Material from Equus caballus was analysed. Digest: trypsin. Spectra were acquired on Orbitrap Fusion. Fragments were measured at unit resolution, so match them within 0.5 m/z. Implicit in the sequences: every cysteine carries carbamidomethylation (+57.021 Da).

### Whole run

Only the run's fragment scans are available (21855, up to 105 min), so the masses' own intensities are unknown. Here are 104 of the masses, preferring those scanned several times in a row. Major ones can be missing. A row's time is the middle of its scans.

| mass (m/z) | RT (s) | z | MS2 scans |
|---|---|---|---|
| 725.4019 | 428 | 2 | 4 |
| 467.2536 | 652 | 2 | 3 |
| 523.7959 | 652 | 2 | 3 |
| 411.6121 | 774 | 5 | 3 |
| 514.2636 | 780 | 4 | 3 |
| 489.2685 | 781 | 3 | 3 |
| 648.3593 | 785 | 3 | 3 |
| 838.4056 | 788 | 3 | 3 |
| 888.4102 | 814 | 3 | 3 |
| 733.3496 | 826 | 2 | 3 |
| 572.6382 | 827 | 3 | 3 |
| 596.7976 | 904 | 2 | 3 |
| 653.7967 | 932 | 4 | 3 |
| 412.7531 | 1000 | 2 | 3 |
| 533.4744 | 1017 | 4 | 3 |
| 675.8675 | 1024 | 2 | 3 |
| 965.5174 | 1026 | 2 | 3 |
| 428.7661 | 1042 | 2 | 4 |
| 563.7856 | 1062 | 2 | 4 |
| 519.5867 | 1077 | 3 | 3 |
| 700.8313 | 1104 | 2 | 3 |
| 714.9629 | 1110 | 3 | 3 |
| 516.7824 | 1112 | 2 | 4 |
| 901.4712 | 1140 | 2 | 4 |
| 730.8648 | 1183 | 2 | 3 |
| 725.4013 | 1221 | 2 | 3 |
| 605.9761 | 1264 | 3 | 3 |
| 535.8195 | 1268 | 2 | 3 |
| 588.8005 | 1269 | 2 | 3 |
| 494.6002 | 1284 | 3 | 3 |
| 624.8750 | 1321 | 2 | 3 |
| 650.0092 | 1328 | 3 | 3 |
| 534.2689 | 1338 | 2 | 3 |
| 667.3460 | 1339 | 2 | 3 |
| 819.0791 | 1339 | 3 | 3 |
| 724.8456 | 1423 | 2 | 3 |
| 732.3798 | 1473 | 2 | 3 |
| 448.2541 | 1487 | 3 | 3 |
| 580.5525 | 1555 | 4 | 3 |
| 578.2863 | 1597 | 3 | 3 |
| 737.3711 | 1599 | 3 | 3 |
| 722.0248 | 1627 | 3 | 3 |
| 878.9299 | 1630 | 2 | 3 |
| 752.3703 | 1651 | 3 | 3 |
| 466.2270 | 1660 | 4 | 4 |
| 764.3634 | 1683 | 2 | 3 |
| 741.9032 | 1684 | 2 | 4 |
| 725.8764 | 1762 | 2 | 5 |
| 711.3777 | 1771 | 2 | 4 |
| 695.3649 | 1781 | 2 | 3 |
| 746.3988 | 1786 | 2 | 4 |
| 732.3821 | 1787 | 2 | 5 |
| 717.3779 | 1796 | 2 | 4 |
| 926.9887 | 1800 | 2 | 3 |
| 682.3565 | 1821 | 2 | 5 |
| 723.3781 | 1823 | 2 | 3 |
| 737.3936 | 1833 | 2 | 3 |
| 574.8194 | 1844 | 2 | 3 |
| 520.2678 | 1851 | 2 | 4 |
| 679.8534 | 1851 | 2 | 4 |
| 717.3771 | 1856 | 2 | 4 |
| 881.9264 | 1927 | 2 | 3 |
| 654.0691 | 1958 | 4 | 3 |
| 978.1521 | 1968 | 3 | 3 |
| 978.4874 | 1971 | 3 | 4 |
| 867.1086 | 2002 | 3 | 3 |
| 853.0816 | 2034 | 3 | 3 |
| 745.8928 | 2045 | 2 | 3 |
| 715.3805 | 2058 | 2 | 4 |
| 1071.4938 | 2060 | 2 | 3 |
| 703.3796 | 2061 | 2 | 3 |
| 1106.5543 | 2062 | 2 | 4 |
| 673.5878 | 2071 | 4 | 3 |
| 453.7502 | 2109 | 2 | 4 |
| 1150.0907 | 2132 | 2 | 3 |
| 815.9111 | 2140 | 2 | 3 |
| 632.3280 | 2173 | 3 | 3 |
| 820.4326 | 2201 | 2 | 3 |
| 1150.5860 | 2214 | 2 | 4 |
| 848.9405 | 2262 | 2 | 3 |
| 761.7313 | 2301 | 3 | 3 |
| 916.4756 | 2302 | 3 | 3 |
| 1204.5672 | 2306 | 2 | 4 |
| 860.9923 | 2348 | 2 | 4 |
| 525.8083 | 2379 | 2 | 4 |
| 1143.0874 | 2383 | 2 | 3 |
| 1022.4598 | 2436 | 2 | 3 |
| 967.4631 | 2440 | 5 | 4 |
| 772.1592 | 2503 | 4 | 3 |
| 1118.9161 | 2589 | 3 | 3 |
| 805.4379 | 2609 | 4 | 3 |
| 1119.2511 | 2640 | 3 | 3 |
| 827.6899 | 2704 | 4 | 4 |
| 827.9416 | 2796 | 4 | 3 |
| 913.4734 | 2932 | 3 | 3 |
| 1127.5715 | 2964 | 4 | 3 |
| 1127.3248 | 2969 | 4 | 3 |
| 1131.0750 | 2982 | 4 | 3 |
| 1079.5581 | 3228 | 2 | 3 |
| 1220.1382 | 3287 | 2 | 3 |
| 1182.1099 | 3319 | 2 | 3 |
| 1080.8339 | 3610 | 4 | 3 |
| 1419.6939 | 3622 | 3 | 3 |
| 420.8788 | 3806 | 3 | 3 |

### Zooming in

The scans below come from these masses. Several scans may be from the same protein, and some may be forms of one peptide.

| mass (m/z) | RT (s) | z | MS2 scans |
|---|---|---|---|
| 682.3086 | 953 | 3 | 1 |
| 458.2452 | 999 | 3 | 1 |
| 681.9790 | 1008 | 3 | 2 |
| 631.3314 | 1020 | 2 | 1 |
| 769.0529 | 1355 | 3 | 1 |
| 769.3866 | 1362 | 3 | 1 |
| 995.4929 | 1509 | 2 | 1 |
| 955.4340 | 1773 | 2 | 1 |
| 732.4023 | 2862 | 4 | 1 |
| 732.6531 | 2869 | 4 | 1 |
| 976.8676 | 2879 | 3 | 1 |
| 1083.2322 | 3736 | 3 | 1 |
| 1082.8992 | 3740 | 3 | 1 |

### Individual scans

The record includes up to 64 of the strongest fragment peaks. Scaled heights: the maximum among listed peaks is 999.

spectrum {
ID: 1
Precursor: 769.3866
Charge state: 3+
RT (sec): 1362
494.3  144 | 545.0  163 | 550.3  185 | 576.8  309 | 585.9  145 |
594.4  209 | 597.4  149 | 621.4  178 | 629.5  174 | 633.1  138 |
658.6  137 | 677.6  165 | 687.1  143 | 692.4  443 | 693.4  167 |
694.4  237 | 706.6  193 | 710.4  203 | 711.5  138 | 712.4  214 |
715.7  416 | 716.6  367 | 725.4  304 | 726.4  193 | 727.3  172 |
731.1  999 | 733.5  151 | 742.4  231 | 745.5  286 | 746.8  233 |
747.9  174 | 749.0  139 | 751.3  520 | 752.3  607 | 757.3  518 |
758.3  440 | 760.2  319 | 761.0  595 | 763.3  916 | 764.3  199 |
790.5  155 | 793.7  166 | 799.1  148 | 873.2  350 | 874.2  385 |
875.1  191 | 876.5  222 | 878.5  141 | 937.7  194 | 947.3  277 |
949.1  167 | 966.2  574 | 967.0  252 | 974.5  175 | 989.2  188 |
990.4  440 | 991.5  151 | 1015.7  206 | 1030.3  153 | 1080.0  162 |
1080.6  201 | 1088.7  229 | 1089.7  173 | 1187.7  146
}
What it could be:
#1 DNVNDRFLNVQNLAAAHHEK isolated at M+1 | 99%
Fragment assignments: y4 = 550.3; y5 = 621.4; y6 = 692.4; y8 = 876.5; y9 = 990.4; y15^2 = 874.2; y17^2 = 989.2; y19^3 = 731.1; b8 = 974.5; b9 = 1088.7; b9^2 = 545.0; b10 = 1187.7; b10^2 = 594.4; b11^2 = 658.6; b12^2 = 715.7; b16^2 = 878.5; b17^2 = 947.3; b18^2 = 1015.7; b19^2 = 1080.0; y6+i = 693.4; y9+i = 991.5; b9+i = 1089.7

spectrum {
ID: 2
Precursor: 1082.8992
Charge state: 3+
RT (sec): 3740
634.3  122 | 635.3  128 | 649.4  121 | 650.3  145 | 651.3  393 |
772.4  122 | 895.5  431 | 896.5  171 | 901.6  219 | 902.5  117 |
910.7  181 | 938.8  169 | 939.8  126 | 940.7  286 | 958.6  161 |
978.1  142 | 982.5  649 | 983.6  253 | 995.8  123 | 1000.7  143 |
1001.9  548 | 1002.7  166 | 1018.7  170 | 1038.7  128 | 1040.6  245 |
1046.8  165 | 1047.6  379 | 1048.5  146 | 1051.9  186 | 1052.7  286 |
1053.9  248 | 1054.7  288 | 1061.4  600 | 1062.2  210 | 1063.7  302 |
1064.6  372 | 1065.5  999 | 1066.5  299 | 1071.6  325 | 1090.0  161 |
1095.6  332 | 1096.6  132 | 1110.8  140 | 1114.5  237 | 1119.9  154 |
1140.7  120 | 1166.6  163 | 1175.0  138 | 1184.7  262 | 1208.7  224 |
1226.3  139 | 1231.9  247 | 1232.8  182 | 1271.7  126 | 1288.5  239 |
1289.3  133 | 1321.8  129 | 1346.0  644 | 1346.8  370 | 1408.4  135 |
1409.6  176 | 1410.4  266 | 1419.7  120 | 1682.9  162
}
What it could be:
#1 EDALKDLNQLATDLLSSGTFNVEQIVEKR | 99%
Fragment assignments: y6 = 772.4; y7 = 901.6; y8 = 1000.7; y9 = 1114.5; y12 = 1419.7; y16^2 = 910.7; y18^2 = 1018.7; y20^2 = 1110.8; y21^2 = 1175.0; y22^2 = 1231.9; y23^2 = 1288.5; y24^2 = 1346.0; y26^3 = 978.1; y27^3 = 1001.9; b10 = 1140.7; b26^2 = 1408.4; y25^2 or b13-H2O = 1409.6; y7+i = 902.5

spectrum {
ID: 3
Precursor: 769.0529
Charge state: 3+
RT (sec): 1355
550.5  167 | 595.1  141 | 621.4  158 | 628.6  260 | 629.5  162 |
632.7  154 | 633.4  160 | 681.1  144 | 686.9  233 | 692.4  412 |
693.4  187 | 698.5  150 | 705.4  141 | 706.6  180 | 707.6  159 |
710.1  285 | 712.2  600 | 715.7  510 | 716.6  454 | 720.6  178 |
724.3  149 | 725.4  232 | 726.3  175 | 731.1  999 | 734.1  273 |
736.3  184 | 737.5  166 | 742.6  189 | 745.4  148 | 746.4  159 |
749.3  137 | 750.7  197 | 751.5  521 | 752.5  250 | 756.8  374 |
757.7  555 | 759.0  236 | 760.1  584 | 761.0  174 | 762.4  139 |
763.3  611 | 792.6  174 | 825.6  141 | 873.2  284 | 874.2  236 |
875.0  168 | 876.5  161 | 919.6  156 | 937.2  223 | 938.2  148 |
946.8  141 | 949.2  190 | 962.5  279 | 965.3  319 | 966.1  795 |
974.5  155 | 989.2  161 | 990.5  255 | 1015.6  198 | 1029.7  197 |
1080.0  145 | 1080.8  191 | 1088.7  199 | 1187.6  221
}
What it could be:
#1 DNVNDRFLNVQNLAAAHHEK | 99%
Fragment assignments: y5 = 621.4; y6 = 692.4; y8 = 876.5; y9 = 990.5; y17^2 = 989.2; y19^3 = 731.1; b8 = 974.5; b10 = 1187.6; b12^2 = 715.7; b18^2 = 1015.6; b19^2 = 1080.0; y6+i = 693.4

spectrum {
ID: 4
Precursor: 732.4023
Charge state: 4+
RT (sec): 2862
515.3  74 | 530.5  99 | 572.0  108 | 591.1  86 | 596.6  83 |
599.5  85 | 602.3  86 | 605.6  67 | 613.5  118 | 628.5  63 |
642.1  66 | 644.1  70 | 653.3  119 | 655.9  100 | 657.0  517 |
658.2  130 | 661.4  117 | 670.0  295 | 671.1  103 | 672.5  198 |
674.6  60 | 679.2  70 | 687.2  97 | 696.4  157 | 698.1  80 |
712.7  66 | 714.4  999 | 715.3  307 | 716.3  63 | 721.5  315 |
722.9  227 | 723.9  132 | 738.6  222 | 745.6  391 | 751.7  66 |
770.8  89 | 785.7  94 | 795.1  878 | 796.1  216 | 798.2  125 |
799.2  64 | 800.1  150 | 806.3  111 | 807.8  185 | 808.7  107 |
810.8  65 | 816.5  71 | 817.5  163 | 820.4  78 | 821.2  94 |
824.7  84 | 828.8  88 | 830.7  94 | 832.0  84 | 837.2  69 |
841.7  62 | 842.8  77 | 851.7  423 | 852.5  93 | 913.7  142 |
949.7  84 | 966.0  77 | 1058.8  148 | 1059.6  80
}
What it could be:
#1 LKDINNIADDLLFEGLLTPEGTQIRK | 90%
Fragment assignments: y9^2 = 515.3; y10^2 = 572.0; y12^2 = 657.0; y13^2 = 721.5; y14^2 = 795.1; y15^2 = 851.7; y19^2 = 1058.8; b11^2 = 613.5; b12^2 = 670.0; b17^2 = 949.7

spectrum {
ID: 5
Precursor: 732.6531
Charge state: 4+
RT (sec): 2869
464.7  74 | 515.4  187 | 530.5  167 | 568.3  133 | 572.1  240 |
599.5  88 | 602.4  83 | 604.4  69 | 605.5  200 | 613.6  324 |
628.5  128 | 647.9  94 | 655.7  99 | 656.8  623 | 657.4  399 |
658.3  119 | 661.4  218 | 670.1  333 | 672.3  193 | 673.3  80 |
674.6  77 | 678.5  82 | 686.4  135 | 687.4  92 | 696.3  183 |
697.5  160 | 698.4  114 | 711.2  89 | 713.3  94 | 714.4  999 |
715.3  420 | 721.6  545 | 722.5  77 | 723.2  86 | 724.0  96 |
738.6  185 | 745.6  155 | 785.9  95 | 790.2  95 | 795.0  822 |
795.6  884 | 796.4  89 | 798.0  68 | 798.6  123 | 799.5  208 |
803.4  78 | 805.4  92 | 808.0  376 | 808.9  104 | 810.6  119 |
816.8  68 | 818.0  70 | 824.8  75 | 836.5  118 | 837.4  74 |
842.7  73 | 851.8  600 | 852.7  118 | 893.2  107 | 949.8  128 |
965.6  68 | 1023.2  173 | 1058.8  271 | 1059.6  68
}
What it could be:
#1 LKDINNIADDLLFEGLLTPEGTQIRK isolated at M+1 | 99%
Fragment assignments: y8^2 = 464.7; y9^2 = 515.4; y10^2 = 572.1; y13^2 = 721.6; y14^2 = 795.0; y15^2 = 851.8; y17^2 = 965.6; y18^2 = 1023.2; y19^2 = 1058.8; b11^2 = 613.6; b12^2 = 670.1; b14^2 = 808.0; b15^2 = 836.5; b16^2 = 893.2; b17^2 = 949.8; y15-H2O^2 = 842.7; y11^2 or y5-NH3 = 628.5

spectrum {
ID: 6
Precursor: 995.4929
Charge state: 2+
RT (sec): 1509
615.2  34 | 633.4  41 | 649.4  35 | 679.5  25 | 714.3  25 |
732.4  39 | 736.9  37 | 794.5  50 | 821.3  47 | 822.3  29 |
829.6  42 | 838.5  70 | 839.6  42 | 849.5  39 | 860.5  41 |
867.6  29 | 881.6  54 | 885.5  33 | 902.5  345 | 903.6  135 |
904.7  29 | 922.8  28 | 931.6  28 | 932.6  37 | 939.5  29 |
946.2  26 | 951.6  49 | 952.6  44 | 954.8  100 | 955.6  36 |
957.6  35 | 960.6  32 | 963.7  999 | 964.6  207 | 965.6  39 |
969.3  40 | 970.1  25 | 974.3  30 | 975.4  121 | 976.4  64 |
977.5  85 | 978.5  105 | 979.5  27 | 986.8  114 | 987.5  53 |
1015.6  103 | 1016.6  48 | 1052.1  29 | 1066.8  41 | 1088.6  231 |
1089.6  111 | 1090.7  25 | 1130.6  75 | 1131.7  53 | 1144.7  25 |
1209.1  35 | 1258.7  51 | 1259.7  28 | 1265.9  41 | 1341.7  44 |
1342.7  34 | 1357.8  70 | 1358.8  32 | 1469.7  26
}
What it could be:
#1 VSSEDDVKDLPGVQNLM[+15.9949]K | 99%
Fragment assignments: y5 = 649.4; y8 = 902.5; y9 = 1015.6; y10 = 1130.6; y11 = 1258.7; y12 = 1357.8; y13^2 = 736.9; b6 = 633.4; b7 = 732.4; b8 = 860.5; b9 = 975.4; b10 = 1088.6; b13 = 1341.7; b14 = 1469.7; y8-NH3 = 885.5; b6-H2O = 615.2; b7-H2O = 714.3; p-H2O^2 = 986.8; y8+i = 903.6; b9+i = 976.4; y9+i = 1016.6; b10+i = 1089.6; y10+i = 1131.7; y11+i = 1259.7; b13+i = 1342.7; y12+i = 1358.8

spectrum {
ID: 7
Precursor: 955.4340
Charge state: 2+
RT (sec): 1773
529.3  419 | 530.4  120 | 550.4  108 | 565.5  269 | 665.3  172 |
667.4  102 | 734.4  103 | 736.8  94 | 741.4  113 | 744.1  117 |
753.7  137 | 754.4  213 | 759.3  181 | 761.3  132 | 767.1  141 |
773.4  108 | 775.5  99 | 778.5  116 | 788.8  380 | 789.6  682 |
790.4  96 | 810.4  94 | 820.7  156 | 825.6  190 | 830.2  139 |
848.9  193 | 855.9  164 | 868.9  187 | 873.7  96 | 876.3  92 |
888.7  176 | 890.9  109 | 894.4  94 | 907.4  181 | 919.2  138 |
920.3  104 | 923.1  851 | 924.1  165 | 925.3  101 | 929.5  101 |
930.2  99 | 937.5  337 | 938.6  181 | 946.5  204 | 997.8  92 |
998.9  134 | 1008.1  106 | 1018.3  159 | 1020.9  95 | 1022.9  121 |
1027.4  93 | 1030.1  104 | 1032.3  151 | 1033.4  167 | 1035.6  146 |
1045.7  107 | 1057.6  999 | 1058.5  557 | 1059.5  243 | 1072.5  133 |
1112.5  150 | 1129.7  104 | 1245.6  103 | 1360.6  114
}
What it could be:
#1 AQADFNDLQELDQQM[+15.9949]K | 99%
Fragment assignments: y4 = 550.4; y5 = 665.3; y6 = 778.5; y7 = 907.4; y8 = 1035.6; y14^2 = 855.9; b11 = 1245.6; b12 = 1360.6; y6-NH3 = 761.3; a7 = 734.4; p-H2O^2 = 946.5

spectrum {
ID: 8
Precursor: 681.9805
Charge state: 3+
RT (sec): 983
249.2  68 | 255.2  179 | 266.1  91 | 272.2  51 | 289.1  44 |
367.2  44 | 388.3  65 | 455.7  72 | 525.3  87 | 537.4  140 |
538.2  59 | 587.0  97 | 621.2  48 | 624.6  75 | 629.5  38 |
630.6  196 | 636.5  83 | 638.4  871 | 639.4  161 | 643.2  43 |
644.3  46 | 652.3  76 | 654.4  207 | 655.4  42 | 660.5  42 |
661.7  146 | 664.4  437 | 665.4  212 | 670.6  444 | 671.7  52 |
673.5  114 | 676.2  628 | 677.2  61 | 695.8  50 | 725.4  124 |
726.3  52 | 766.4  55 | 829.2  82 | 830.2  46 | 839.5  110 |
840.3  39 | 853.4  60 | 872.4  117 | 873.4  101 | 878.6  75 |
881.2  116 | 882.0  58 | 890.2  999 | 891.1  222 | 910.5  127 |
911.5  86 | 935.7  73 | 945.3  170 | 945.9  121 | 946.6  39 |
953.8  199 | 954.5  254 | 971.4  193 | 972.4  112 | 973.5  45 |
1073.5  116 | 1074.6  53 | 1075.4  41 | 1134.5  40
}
What it could be:
#1 HQTFENDVYGQAEHVNR | 99%
Fragment assignments: y2 = 289.1; y3 = 388.3; y4 = 525.3; y5 = 654.4; y6 = 725.4; y7 = 853.4; y8 = 910.5; y8^2 = 455.7; y9 = 1073.5; y9^2 = 537.4; y10^2 = 587.0; y11^2 = 644.3; y14^2 = 839.5; y15^2 = 890.2; y16^2 = 953.8; b2 = 266.1; b3 = 367.2; b5 = 643.2; b7 = 872.4; b8 = 971.4; b9 = 1134.5; b11^2 = 660.5; b12^2 = 695.8; b14^2 = 829.2; b15^2 = 878.6; b16^2 = 935.7; y2-NH3 = 272.2; b2-NH3 = 249.2; p-H2O^3 = 676.2; y5+i = 655.4; y6+i = 726.3; y8+i = 911.5; b8+i = 972.4; y9+i = 1074.6

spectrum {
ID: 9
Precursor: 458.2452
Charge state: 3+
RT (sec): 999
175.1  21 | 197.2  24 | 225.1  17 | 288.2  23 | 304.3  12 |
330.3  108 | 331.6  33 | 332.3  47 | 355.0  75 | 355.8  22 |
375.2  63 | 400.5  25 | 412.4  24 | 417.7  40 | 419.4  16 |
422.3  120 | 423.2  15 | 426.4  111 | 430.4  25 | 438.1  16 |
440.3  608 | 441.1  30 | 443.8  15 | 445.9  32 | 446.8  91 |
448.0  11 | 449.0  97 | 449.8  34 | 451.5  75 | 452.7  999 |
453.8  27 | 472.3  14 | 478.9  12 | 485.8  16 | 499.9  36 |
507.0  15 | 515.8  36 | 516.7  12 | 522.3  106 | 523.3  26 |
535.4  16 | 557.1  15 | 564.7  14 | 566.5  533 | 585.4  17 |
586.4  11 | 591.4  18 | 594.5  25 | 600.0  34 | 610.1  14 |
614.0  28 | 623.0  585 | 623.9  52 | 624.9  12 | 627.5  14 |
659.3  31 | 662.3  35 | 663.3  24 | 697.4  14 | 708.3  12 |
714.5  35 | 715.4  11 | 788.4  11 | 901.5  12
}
What it could be:
#1 KITELEHFAER | 99%
Fragment assignments: y1 = 175.1; y3 = 375.2; y4 = 522.3; y5 = 659.3; y5^2 = 330.3; y7^2 = 451.5; y8^2 = 515.8; y9^2 = 566.5; y10^2 = 623.0; b6 = 714.5; b7^2 = 426.4; b8^2 = 499.9; b10^2 = 600.0; y4+i = 523.3; b6+i = 715.4

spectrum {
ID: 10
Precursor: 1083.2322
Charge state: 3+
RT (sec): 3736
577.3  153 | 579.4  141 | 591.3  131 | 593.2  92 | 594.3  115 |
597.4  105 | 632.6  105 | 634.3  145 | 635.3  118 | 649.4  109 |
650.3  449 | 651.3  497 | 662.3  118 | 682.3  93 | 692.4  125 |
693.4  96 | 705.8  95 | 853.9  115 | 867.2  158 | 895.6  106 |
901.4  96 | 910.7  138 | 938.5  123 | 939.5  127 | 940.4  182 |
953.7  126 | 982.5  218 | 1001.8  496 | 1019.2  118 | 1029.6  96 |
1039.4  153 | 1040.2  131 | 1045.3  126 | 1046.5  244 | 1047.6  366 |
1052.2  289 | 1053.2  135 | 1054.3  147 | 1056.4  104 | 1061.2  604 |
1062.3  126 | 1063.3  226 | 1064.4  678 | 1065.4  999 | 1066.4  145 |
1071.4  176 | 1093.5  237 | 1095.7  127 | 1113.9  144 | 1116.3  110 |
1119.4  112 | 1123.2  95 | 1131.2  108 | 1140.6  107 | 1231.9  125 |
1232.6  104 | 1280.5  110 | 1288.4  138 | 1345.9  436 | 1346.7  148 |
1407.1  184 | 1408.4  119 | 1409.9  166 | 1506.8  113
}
What it could be:
#1 EDALKDLNQLATDLLSSGTFNVEQIVEKR isolated at M+1 | 90%
Fragment assignments: y7 = 901.4; y13 = 1506.8; y15^2 = 853.9; y16^2 = 910.7; y19^2 = 1054.3; y22^2 = 1231.9; y23^2 = 1288.4; y24^2 = 1345.9; y25^2 = 1409.9; y25^3 = 940.4; y27^3 = 1001.8; b10 = 1140.6

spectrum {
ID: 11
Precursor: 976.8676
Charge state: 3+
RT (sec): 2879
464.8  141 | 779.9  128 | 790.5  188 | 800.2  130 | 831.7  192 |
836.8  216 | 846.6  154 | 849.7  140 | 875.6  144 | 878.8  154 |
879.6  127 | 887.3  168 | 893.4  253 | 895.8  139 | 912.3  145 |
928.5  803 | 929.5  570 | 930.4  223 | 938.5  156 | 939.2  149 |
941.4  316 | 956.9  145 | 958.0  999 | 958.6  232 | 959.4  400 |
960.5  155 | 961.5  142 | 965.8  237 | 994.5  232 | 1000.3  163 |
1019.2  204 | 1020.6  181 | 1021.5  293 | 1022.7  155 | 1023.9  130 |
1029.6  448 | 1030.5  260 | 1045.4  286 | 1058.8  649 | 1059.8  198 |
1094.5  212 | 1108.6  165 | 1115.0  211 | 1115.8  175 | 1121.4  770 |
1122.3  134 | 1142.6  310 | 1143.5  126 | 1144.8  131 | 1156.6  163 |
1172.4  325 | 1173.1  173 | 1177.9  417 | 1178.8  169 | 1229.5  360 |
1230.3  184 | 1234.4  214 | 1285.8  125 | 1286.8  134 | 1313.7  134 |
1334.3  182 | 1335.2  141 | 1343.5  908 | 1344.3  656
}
What it could be:
#1 LKDINNIADDLLFEGLLTPEGTQIRK isolated at M+2 | 80%
#2 LKDINN[+0.9840]IADDLLFEGLLTPEGTQIRK isolated at M+1 | 10%
#3 LKDIN[+0.9840]NIADDLLFEGLLTPEGTQIRK isolated at M+1 | 10%
Either deamidation, or the instrument picked a heavier isotope.
Fragment assignments (best match): y8 = 928.5; y9 = 1029.6; y10 = 1142.6; y17^2 = 965.8; y19^2 = 1058.8; y20^2 = 1115.0; y21^2 = 1172.4; y22^2 = 1229.5; y23^2 = 1285.8; y24^2 = 1343.5; b18^2 = 1000.3; b10-H2O = 1094.5; y8+i = 929.5; y9+i = 1030.5; y10+i = 1143.5

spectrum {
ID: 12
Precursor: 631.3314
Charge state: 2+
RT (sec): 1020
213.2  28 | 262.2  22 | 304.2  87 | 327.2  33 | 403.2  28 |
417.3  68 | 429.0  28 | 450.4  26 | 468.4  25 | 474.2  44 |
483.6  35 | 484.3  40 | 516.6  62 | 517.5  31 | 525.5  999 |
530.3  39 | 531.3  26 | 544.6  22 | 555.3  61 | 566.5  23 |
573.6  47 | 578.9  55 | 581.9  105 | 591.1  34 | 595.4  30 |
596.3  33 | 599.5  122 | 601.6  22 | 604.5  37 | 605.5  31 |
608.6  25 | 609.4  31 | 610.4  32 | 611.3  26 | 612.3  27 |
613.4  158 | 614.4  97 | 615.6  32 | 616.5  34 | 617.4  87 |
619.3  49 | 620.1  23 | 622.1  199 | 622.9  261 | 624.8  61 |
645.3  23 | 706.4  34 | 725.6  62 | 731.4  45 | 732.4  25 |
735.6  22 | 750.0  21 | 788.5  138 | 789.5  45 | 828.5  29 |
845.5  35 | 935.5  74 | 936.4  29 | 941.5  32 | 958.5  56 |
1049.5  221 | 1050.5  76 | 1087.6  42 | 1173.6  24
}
What it could be:
#1 VINM[+15.9949]GNSLIER | 99%
Fragment assignments: y2 = 304.2; y3 = 417.3; y4 = 530.3; y5 = 617.4; y6 = 731.4; y7 = 788.5; y8 = 935.5; y9 = 1049.5; y9^2 = 525.5; y10^2 = 581.9; b2 = 213.2; b3 = 327.2; b4 = 474.2; b6 = 645.3; b7 = 732.4; b8 = 845.5; b9 = 958.5; b10 = 1087.6; b8-NH3 = 828.5; b9-NH3 = 941.5; p-H2O^2 = 622.1; y7+i = 789.5; y8+i = 936.4; y9+i = 1050.5

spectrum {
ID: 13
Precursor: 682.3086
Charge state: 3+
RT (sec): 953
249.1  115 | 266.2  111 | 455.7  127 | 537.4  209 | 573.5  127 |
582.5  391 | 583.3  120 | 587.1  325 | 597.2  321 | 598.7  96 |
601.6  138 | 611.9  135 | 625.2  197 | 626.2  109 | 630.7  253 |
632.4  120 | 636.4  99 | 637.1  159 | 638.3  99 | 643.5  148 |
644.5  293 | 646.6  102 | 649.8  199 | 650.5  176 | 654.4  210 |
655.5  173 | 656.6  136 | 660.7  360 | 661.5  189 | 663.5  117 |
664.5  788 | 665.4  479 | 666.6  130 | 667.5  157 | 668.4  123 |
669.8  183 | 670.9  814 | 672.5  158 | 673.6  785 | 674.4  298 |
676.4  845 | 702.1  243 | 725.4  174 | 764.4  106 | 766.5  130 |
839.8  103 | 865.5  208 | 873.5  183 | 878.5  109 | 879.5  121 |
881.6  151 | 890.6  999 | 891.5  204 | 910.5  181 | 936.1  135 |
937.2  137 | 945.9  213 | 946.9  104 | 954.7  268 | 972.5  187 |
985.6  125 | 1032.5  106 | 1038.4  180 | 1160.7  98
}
Compared with scan 8, this peptide measures about 0.98 Da heavier. The peaks in common include that scan's y6, y8, y8^2, y9^2, y10^2, y11^2, y14^2 and y15^2.
What it could be:
#1 HQTFEN[+0.9840]DVYGQAEHVNR | 95%
Fragment assignments: y5 = 654.4; y6 = 725.4; y8 = 910.5; y8^2 = 455.7; y9^2 = 537.4; y10^2 = 587.1; y11^2 = 644.5; y12^2 = 702.1; y13^2 = 766.5; y14^2 = 839.8; y15^2 = 890.6; y16^2 = 954.7; b2 = 266.2; b5 = 643.5; b7 = 873.5; b8 = 972.5; b10^2 = 597.2; b11^2 = 660.7; b16^2 = 936.1; p-H2O^3 = 676.4

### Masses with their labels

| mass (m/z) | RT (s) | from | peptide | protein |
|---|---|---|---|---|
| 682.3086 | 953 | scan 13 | HQTFEN[+0.9840]DVYGQAEHVNR | SPTA1 |
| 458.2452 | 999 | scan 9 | KITELEHFAER | SPTA1 |
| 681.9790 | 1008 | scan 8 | HQTFENDVYGQAEHVNR | SPTA1 |
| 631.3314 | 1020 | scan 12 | VINM[+15.9949]GNSLIER | SPTA1 |
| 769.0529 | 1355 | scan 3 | DNVNDRFLNVQNLAAAHHEK | SPTA1 |
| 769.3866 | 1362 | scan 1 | DNVNDRFLNVQNLAAAHHEK isolated at M+1 | SPTA1 |
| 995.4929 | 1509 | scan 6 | VSSEDDVKDLPGVQNLM[+15.9949]K | SPTA1 |
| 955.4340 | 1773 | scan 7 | AQADFNDLQELDQQM[+15.9949]K | SPTA1 |
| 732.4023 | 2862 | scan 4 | LKDINNIADDLLFEGLLTPEGTQIRK | SPTA1 |
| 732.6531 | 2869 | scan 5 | LKDINNIADDLLFEGLLTPEGTQIRK isolated at M+1 | SPTA1 |
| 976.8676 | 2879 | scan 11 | LKDINNIADDLLFEGLLTPEGTQIRK isolated at M+2 (uncertain) | SPTA1 |
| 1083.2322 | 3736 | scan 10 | EDALKDLNQLATDLLSSGTFNVEQIVEKR isolated at M+1 | SPTA1 |
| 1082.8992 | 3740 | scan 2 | EDALKDLNQLATDLLSSGTFNVEQIVEKR | SPTA1 |

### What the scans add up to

- Scans 1, 2, 3, 4, 5, 6, 7, 8, 9, 10, 11, 12 and 13: 8 peptides of Spectrin alpha, erythrocytic 1 (SPTA1, F6ZK25). These scans cover residues 1125-1150, 1440-1450, 1532-1559, 1651-1699, 1727-1744 and 2084-2099 of its 2320 residues.